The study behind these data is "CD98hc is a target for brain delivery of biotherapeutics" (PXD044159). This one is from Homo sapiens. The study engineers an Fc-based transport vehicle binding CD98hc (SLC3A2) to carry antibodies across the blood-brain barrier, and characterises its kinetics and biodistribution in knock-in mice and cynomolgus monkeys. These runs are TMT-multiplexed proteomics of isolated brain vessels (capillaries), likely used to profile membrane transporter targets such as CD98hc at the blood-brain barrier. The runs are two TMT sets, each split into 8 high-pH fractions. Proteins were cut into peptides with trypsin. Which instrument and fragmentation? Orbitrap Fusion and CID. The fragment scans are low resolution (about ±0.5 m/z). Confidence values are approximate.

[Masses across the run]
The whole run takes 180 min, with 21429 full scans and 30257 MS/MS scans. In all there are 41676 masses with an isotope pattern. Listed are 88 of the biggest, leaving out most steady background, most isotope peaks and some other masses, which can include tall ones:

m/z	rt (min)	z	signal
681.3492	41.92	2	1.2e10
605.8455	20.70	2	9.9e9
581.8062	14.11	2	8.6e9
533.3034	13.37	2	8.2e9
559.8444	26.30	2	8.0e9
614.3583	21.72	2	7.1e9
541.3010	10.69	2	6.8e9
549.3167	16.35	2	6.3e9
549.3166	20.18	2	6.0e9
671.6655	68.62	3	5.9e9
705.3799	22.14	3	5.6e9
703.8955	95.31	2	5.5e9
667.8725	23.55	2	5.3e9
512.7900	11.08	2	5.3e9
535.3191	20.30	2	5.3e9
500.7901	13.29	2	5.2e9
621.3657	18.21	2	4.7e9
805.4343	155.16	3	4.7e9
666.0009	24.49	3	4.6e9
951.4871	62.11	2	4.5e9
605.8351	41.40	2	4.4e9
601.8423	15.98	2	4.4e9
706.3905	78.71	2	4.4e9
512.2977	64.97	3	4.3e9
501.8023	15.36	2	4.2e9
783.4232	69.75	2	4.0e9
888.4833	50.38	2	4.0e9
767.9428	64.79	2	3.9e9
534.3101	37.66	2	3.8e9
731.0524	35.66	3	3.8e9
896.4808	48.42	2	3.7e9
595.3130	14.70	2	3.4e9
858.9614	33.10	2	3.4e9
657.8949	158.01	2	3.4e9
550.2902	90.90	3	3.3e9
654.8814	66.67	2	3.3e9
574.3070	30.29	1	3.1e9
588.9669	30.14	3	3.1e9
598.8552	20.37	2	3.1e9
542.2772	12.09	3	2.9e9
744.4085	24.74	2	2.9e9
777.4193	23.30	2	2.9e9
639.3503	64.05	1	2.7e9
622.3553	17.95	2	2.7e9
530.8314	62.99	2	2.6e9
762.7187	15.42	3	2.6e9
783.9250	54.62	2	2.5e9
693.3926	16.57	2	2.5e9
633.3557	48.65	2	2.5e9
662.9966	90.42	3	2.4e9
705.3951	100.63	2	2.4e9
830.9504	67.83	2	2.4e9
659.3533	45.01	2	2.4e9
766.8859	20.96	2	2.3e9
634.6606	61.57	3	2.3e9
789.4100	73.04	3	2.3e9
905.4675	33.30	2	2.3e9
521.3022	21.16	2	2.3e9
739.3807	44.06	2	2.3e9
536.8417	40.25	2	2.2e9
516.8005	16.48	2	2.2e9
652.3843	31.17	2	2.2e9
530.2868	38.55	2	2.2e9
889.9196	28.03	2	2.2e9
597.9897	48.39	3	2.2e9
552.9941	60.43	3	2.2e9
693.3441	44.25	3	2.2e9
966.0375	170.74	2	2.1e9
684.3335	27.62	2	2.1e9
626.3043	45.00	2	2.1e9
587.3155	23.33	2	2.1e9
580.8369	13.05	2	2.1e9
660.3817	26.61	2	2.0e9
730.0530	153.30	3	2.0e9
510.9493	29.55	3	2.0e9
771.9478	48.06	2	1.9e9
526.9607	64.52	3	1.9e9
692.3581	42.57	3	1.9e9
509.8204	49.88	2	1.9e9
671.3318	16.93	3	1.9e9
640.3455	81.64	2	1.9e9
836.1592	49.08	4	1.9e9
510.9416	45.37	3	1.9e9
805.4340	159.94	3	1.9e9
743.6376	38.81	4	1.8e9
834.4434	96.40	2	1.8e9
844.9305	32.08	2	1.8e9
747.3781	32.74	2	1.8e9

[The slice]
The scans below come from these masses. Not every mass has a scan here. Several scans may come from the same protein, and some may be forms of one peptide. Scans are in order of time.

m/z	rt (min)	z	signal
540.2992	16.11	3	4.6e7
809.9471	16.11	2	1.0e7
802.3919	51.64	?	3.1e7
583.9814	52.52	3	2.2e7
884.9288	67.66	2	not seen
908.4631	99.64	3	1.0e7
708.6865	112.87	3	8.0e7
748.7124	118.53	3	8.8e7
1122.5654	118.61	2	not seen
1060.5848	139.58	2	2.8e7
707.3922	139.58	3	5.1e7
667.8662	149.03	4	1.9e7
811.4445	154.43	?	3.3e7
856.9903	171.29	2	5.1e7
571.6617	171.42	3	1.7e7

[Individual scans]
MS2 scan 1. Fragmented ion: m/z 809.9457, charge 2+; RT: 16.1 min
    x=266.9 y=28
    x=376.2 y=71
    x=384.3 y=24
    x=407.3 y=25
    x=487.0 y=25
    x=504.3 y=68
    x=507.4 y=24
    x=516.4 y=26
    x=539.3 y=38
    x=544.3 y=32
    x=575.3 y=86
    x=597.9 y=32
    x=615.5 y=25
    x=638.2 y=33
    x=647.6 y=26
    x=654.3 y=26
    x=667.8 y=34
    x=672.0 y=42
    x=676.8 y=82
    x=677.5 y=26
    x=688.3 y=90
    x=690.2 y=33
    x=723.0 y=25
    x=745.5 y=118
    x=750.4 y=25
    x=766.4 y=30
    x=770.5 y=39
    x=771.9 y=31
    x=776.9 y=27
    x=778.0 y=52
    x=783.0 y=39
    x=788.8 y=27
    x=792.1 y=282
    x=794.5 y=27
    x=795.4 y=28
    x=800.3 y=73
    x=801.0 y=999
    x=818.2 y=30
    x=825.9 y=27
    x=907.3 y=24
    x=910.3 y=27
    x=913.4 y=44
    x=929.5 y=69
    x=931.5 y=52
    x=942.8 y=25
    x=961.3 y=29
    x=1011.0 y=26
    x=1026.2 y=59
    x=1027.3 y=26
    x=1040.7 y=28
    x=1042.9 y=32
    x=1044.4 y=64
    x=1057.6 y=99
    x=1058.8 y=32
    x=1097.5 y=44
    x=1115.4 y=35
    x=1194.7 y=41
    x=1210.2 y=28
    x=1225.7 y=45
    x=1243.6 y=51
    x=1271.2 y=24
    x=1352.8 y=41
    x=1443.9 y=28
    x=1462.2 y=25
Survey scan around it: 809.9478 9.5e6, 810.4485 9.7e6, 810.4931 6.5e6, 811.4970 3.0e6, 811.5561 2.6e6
Ranked matches:
1) EHGTHQQLLAQK(tmt) [very strong]
Protein: ATP-dependent translocase ABCB1 (ABCB1, P08183) (or a close relative)
Assignments:
y1: 376.2
y2: 504.3
y3: 575.3
y4: 688.3
y6: 929.5
y7: 1057.6
y8: 1194.7
y8++: 597.9
y10: 1352.8
y10++: 676.8
y11++: 745.5
b6: 690.2
b7: 818.2
b8: 931.5
b9: 1044.4
b10: 1115.4
b11: 1243.6
b5-H2O: 544.3
b7-H2O: 800.3
b8-H2O: 913.4
b10-H2O: 1097.5
precursor-H2O++: 801.0
y7 iso1: 1058.8

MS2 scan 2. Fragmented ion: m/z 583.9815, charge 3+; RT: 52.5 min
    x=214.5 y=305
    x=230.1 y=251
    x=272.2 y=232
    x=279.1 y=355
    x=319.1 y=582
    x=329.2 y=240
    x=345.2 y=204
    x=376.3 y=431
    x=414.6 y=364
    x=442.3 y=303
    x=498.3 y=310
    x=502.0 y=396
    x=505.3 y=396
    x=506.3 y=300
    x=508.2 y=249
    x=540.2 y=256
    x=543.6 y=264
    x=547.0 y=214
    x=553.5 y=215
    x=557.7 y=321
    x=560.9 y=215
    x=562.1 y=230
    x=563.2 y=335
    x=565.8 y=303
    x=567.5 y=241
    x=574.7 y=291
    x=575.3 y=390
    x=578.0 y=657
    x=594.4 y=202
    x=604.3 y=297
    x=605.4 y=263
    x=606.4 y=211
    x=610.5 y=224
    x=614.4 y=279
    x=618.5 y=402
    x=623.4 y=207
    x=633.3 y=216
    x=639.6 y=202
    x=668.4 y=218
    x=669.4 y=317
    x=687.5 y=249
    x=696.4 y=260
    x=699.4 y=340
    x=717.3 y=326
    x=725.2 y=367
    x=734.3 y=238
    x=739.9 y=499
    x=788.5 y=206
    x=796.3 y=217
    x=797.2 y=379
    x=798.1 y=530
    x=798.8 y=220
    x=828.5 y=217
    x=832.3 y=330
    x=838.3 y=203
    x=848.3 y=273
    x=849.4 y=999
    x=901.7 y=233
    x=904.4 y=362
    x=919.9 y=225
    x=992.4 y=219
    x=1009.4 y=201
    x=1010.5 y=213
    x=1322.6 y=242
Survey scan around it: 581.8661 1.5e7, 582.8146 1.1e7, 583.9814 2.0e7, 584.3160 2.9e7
Ranked matches:
1) (tmt)-ELASSLAYEERPR [very strong]
Protein: Leucine zipper putative tumor suppressor 1 (LZTS1, Q9Y250)
Assignments:
y2: 272.2
y4++: 279.1
y6: 849.4
y8+++: 345.2
y9++: 560.9
y10++: 604.3
y11++: 639.6
y12++: 696.4
b5: 717.3
b7: 901.7
b10: 1322.6
b11++: 739.9
b12++: 788.5
y4-NH3: 540.2
y5-H2O: 668.4
y8-H2O++: 508.2
y12-H2O++: 687.5
b5-H2O: 699.4
b7-H2O++: 442.3
precursor-H2O+++: 578.0

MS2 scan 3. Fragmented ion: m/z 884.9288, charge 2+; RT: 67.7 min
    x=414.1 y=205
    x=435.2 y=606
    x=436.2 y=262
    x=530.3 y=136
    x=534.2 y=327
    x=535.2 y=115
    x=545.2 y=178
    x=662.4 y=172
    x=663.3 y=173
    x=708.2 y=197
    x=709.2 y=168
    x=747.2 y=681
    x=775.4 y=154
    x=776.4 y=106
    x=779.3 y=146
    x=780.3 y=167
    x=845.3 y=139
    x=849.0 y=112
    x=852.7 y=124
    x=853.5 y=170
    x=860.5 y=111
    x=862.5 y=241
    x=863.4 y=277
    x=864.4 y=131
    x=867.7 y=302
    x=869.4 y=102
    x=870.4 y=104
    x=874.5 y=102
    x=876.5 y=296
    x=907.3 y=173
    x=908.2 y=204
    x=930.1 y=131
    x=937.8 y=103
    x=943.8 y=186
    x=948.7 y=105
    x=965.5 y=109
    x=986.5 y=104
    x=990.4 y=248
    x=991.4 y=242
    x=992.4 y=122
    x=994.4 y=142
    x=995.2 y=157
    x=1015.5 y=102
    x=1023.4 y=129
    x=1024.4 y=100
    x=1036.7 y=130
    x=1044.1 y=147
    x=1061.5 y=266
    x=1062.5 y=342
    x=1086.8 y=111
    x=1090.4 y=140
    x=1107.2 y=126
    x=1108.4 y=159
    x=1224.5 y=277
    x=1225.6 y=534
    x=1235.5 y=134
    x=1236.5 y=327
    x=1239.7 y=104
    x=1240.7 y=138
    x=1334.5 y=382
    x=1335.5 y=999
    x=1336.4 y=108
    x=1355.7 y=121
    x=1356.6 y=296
Ranked matches:
1) FEHMYAQSLQVPYR [very strong]
Protein: ATP-dependent translocase ABCB1 (ABCB1, P08183)
Assignments:
y3: 435.2
y4: 534.2
y5: 662.4
y6: 775.4
y7: 862.5
y8: 990.4
y9: 1061.5
y10: 1224.5
y11: 1355.7
y12++: 747.2
b3: 414.1
b4: 545.2
b5: 708.2
b6: 779.3
b7: 907.3
b8: 994.4
b10: 1235.5
b11: 1334.5
b9-NH3: 1090.4
y4 iso1: 535.2

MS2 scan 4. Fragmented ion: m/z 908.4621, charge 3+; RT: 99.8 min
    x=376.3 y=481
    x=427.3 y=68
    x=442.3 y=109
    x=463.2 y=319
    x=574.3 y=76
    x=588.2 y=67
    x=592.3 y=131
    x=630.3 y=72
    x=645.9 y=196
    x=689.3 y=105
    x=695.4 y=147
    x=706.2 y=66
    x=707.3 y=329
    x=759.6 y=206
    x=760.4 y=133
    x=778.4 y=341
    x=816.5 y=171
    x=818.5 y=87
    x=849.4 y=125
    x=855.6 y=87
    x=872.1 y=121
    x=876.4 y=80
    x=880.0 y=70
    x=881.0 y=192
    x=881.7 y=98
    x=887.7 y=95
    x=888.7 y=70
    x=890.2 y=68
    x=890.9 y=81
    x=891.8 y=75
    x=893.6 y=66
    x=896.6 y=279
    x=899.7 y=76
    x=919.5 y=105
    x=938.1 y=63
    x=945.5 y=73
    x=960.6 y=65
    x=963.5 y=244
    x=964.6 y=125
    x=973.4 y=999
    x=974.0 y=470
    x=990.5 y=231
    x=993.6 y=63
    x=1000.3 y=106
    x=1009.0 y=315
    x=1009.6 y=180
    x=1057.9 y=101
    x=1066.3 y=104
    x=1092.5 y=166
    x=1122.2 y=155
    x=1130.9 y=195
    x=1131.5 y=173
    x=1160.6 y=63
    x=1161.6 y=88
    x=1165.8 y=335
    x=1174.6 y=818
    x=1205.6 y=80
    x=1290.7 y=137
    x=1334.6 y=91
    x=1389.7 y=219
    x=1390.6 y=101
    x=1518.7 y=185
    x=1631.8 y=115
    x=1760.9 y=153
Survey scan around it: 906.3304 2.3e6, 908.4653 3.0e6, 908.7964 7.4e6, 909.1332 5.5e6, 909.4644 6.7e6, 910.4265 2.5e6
Ranked matches:
1) (tmt)-LVTM(ox)QTAGNEVELENAADESK(tmt) [very strong]
Protein: ATP-dependent translocase ABCB1 (ABCB1, P08183)
Assignments:
y1: 376.3
y2: 463.2
y3: 592.3
y4: 707.3
y5: 778.4
y6: 849.4
y7: 963.5
y8: 1092.5
y9: 1205.6
y10: 1334.6
b2: 442.3
b5: 818.5
b6: 919.5
b7: 990.5
b9: 1161.6
b10: 1290.7
b10++: 645.9
b11: 1389.7
b11++: 695.4
b12: 1518.7
b13: 1631.8
b13++: 816.5
b14: 1760.9
b14++: 881.0
b15++: 938.1
b16++: 973.4
b17++: 1009.0
b18++: 1066.3
b19++: 1130.9
b20++: 1174.6
y3-H2O: 574.3
y4-H2O: 689.3
y7-H2O: 945.5
b14-H2O++: 872.1
b17-H2O++: 1000.3
b19-H2O++: 1122.2
b20-H2O++: 1165.8
y7 iso1: 964.6
b11 iso1: 1390.6

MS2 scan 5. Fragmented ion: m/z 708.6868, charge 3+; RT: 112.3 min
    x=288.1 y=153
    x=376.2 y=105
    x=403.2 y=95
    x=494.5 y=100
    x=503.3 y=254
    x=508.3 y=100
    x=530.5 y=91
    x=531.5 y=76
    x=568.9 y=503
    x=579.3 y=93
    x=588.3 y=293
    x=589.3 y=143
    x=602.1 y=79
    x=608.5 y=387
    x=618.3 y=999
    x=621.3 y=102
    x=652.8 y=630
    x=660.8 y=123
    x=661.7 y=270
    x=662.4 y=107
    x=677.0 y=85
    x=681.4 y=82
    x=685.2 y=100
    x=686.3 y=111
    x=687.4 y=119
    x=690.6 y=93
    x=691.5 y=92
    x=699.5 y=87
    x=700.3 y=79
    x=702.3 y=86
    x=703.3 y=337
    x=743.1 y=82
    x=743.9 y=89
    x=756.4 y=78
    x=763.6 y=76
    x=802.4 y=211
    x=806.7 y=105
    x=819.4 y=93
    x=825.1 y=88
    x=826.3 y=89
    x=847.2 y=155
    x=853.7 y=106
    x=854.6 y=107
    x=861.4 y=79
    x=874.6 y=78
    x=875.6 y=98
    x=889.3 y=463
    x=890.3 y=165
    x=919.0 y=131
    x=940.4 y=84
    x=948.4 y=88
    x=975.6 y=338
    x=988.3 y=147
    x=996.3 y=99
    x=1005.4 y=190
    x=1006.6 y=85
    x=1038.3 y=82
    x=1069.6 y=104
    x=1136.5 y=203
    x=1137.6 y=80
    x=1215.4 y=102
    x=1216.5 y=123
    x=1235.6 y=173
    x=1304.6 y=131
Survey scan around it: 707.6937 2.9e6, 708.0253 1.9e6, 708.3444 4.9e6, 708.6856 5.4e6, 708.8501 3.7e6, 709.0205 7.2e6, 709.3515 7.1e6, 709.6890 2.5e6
Ranked matches:
1) (tmt)-LYDPTEGMVSVDGQDIR [very strong]
Protein: ATP-dependent translocase ABCB1 (ABCB1, P08183)
Assignments:
y2: 288.1
y3: 403.2
y5: 588.3
y6: 703.3
y7: 802.4
y8: 889.3
b3: 621.3
b5: 819.4
b6: 948.4
b7: 1005.4
b8: 1136.5
b8++: 568.9
b9: 1235.6
b9++: 618.3
b10++: 661.7
b14++: 861.4
b15++: 919.0
b16++: 975.6
y6-NH3: 686.3
b10-H2O++: 652.8
y5 iso1: 589.3
y8 iso1: 890.3
b7 iso1: 1006.6
b8 iso1: 1137.6

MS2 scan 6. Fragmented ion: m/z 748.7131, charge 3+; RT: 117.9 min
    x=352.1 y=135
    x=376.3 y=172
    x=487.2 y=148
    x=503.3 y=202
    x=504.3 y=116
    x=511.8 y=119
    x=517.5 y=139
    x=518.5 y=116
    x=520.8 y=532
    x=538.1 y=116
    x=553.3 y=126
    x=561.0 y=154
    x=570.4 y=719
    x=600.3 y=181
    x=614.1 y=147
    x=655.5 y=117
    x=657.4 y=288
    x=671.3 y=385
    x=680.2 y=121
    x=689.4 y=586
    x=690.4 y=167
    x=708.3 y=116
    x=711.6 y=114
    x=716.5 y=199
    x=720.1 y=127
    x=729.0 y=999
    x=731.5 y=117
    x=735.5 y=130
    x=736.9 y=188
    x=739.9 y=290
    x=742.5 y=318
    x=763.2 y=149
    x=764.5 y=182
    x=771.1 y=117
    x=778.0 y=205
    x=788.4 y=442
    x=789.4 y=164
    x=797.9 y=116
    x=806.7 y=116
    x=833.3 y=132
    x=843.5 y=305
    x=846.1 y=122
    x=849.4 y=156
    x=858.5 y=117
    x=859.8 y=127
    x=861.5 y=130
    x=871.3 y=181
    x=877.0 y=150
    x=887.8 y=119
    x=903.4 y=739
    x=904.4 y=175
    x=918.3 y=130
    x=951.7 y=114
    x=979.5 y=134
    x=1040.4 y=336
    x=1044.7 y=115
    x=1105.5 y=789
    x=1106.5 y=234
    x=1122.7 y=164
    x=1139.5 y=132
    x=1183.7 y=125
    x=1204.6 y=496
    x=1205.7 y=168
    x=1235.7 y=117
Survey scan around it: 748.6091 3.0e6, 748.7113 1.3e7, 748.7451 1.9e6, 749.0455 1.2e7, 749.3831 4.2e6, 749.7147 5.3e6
Ranked matches:
1) (tmt)-QEIGWFDVHDVGELNTR [very strong]
Protein: ATP-dependent translocase ABCB1 (ABCB1, P08183)
Assignments:
y4: 503.3
y6: 689.4
y7: 788.4
y8: 903.4
y9: 1040.4
y9++: 520.8
y10: 1139.5
y10++: 570.4
b2: 487.2
b3: 600.3
b4: 657.4
b5: 843.5
b7: 1105.5
b8: 1204.6
b9++: 671.3
b10++: 729.0
b12-H2O++: 797.9
y6 iso1: 690.4
y7 iso1: 789.4
y8 iso1: 904.4
b7 iso1: 1106.5
b8 iso1: 1205.7

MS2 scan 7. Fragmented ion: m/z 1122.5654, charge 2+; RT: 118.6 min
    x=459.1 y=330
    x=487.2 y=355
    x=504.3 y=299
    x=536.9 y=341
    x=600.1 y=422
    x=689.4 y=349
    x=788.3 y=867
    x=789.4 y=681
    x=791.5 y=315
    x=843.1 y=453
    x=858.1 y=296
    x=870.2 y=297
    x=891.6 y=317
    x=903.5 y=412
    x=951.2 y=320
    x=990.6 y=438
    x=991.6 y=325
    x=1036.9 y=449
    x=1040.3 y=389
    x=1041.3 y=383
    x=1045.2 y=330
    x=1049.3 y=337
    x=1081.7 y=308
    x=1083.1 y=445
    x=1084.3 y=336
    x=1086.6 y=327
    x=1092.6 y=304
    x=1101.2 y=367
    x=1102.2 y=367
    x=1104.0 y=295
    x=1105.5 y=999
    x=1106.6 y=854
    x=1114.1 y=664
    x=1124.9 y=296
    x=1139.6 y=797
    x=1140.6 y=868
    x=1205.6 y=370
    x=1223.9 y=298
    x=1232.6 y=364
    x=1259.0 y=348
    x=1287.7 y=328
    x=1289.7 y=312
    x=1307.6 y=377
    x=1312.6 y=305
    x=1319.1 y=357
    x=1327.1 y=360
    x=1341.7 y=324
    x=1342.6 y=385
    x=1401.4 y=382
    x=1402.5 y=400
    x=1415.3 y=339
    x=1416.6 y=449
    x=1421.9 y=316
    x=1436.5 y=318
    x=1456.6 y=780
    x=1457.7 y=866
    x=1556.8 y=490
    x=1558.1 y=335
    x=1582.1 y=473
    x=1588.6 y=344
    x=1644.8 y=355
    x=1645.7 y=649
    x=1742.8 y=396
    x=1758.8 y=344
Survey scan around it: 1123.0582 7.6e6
The same neutral mass as scan 6, in a different charge state. The peaks in common include that scan's b2, b3, b7, y6, y7, y8, y9 and y10.
Ranked matches:
1) (tmt)-QEIGWFDVHDVGELNTR [very strong]
Protein: ATP-dependent translocase ABCB1 (ABCB1, P08183)
Assignments:
y6: 689.4
y7: 788.3
y8: 903.5
y9: 1040.3
y10: 1139.6
y12: 1401.4
y14: 1644.8
b2: 487.2
b3: 600.1
b6: 990.6
b7: 1105.5
b9: 1341.7
b10: 1456.6
y15-H2O++: 870.2
a2: 459.1
b6 iso1: 991.6
b7 iso1: 1106.6
y12 iso1: 1402.5
b10 iso1: 1457.7

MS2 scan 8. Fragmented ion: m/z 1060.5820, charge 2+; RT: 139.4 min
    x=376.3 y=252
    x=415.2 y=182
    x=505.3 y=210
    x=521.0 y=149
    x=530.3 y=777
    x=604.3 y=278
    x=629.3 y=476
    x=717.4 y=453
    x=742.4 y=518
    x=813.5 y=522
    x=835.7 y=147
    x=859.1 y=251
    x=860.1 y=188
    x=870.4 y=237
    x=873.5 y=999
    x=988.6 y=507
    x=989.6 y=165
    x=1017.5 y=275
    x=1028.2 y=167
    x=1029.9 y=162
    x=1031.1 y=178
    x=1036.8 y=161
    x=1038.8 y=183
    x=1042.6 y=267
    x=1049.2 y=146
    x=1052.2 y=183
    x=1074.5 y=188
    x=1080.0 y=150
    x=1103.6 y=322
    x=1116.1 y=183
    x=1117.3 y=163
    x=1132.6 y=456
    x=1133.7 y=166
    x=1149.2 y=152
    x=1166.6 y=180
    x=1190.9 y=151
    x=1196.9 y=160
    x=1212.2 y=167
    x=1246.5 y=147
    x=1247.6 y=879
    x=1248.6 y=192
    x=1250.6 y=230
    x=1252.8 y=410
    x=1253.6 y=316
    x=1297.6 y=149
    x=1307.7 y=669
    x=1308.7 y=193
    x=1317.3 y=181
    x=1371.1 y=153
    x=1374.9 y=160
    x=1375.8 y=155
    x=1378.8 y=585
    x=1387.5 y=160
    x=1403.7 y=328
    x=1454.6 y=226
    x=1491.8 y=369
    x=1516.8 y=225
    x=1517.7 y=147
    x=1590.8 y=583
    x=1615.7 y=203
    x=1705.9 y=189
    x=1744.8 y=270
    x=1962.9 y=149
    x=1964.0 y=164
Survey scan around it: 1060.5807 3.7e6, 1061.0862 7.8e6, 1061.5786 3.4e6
Ranked matches:
1) (tmt)-NADVIAGFDDGVIVEK(tmt) [very strong]
Protein: ATP-dependent translocase ABCB1 (ABCB1, P08183)
Assignments:
y1: 376.3
y2: 505.3
y3: 604.3
y4: 717.4
y6: 873.5
y7: 988.6
y8: 1103.6
y9: 1250.6
y10: 1307.7
y11: 1378.8
y12: 1491.8
y13: 1590.8
y14: 1705.9
b2: 415.2
b3: 530.3
b4: 629.3
b5: 742.4
b6: 813.5
b7: 870.4
b8: 1017.5
b9: 1132.6
b10: 1247.6
b12: 1403.7
b13: 1516.8
b14: 1615.7
b15: 1744.8
y7 iso1: 989.6
b9 iso1: 1133.7
b10 iso1: 1248.6
y10 iso1: 1308.7
b13 iso1: 1517.7

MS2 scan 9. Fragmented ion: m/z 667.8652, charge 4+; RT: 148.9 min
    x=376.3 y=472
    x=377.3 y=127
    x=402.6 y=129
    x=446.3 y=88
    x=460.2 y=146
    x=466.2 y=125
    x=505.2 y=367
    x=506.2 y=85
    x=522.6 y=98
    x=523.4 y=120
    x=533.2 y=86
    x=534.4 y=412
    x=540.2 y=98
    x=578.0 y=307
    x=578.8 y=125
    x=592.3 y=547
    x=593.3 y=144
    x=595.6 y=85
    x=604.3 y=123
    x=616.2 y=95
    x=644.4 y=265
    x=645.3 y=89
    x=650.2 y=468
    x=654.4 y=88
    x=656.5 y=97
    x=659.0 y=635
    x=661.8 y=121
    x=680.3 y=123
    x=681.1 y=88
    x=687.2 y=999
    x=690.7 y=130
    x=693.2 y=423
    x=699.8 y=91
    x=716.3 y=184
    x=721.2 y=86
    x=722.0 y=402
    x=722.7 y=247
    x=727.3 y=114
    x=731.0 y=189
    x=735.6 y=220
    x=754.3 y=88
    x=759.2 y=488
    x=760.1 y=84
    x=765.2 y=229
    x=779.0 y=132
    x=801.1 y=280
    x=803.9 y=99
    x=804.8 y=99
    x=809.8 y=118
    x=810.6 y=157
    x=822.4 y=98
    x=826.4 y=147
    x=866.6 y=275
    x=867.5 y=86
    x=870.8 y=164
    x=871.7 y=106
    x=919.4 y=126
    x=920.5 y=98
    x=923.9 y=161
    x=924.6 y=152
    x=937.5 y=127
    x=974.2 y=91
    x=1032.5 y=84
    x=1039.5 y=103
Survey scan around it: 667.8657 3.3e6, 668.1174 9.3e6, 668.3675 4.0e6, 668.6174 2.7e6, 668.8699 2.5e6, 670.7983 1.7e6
Ranked matches:
1) (tmt)-QPHILLLDEATSALDTESEK(tmt) [very strong]
Protein: ATP-dependent translocase ABCB1 (ABCB1, P08183)
Assignments:
y1: 376.3
y2: 505.2
y4: 721.2
y5: 822.4
y6: 937.5
y11++: 690.7
b11++: 731.0
b14++: 866.6
b15++: 923.9
y7-H2O: 1032.5
b11-H2O++: 722.0
y3 or b3: 592.3
y17++ or b17++: 1039.5
y1 iso1: 377.3
y2 iso1: 506.2

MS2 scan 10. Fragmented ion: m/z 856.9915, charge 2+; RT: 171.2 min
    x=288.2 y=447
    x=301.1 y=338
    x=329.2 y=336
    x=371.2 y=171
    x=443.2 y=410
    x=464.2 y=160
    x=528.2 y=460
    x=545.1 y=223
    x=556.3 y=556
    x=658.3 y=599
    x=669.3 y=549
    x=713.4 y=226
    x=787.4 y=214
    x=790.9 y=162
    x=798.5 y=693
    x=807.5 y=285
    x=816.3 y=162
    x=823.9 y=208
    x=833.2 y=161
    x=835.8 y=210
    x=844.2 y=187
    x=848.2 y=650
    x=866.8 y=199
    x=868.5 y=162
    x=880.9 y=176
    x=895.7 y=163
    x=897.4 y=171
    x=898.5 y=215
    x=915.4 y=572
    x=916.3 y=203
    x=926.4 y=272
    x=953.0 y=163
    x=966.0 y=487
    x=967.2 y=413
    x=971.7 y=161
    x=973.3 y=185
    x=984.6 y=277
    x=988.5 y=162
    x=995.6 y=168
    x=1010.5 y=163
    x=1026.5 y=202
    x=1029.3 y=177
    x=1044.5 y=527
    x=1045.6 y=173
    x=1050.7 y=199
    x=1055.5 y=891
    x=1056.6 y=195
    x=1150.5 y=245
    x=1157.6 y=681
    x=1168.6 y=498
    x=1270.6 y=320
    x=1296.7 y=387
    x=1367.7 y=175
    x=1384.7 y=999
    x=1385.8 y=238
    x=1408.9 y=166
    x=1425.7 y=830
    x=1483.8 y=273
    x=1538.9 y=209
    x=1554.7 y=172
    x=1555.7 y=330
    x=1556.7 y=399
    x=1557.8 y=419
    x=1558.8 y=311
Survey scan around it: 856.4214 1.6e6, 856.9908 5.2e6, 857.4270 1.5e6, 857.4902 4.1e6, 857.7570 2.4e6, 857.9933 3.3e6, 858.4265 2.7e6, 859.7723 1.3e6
Ranked matches:
1) (tmt)-VNLLEQELQELR [very strong]
Protein: Leucine zipper putative tumor suppressor 1 (LZTS1, Q9Y250)
Assignments:
y2: 288.2
y5: 658.3
y6: 787.4
y7: 915.4
y8: 1044.5
y9: 1157.6
y10: 1270.6
y11: 1384.7
b1: 329.2
b2: 443.2
b3: 556.3
b4: 669.3
b5: 798.5
b6: 926.4
b7: 1055.5
b8: 1168.6
b9: 1296.7
b10: 1425.7
b11: 1538.9
y7-H2O: 897.4
y8-H2O: 1026.5
y11-NH3: 1367.7
b8-H2O: 1150.5
a1: 301.1
a3: 528.2
y7-NH3 or a6: 898.5
precursor-H2O++: 848.2
y7 iso1: 916.3
y8 iso1: 1045.6
b7 iso1: 1056.6
y11 iso1: 1385.8

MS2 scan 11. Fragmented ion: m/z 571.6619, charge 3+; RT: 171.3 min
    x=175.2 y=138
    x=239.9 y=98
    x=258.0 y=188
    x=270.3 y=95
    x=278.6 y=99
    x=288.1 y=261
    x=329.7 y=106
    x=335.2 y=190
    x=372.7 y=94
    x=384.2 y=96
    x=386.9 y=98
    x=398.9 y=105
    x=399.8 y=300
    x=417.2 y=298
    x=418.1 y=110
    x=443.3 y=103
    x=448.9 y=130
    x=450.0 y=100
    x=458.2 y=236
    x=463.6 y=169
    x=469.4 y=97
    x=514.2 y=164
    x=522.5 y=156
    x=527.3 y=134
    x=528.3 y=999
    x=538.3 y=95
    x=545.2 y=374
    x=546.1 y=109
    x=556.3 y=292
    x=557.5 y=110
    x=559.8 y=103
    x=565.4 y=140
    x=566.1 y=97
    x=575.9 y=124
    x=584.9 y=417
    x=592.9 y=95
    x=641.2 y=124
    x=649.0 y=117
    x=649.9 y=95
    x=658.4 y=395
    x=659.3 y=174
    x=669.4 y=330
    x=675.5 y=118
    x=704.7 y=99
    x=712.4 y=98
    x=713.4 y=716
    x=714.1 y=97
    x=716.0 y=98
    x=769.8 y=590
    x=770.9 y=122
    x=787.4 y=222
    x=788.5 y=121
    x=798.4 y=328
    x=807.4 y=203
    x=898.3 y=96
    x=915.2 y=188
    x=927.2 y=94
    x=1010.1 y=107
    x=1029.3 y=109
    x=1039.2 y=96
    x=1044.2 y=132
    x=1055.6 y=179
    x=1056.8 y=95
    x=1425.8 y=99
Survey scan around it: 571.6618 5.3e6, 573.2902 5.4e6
Same neutral mass as scan 10, at another charge and at about the same time. Recurring here: that scan's b3, b4, b5, b7, b10, y2, y5 and y6.
Ranked matches:
1) (tmt)-VNLLEQELQELR [very strong]
Protein: Leucine zipper putative tumor suppressor 1 (LZTS1, Q9Y250)
Assignments:
y1: 175.2
y2: 288.1
y3: 417.2
y4: 545.2
y5: 658.4
y5++: 329.7
y6: 787.4
y7++: 458.2
b2: 443.3
b3: 556.3
b4: 669.4
b5: 798.4
b5++: 399.8
b6++: 463.6
b7: 1055.6
b8++: 584.9
b9++: 649.0
b10: 1425.8
b10++: 713.4
b11++: 769.8
b3-H2O: 538.3
b8-H2O++: 575.9
a3 or b7++: 528.3
y3 iso1: 418.1
y4 iso1: 546.1
y5 iso1: 659.3
y6 iso1: 788.5
b7 iso1: 1056.8

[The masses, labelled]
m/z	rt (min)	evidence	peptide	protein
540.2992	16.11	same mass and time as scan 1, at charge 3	EHGTHQQLLAQK(tmt)	ABCB1 (or a close relative)
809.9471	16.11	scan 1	EHGTHQQLLAQK(tmt)	ABCB1 (or a close relative)
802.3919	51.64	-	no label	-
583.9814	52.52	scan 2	(tmt)-ELASSLAYEERPR	LZTS1
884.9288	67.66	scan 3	FEHMYAQSLQVPYR	ABCB1
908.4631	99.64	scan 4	(tmt)-LVTM(ox)QTAGNEVELENAADESK(tmt)	ABCB1
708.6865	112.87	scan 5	(tmt)-LYDPTEGMVSVDGQDIR	ABCB1
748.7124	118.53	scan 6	(tmt)-QEIGWFDVHDVGELNTR	ABCB1
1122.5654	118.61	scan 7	(tmt)-QEIGWFDVHDVGELNTR	ABCB1
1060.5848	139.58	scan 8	(tmt)-NADVIAGFDDGVIVEK(tmt)	ABCB1
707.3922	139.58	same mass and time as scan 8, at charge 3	(tmt)-NADVIAGFDDGVIVEK(tmt)	ABCB1
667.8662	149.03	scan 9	(tmt)-QPHILLLDEATSALDTESEK(tmt)	ABCB1
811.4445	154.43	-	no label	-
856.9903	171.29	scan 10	(tmt)-VNLLEQELQELR	LZTS1
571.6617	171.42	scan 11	(tmt)-VNLLEQELQELR	LZTS1

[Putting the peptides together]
- Scans 1, 3, 4, 5, 6, 7, 8 and 9: 7 peptides of ATP-dependent translocase ABCB1 (ABCB1, P08183). These scans cover residues 158-174, 443-459, 594-609, 625-645, 916-929, 1193-1212 and 1253-1264 of its 1280 residues. 1 of the peptides could also come from a close relative.
- Scans 2, 10 and 11: 2 peptides of Leucine zipper putative tumor suppressor 1 (LZTS1, Q9Y250). These scans cover residues 288-300 and 468-479 of its 596 residues.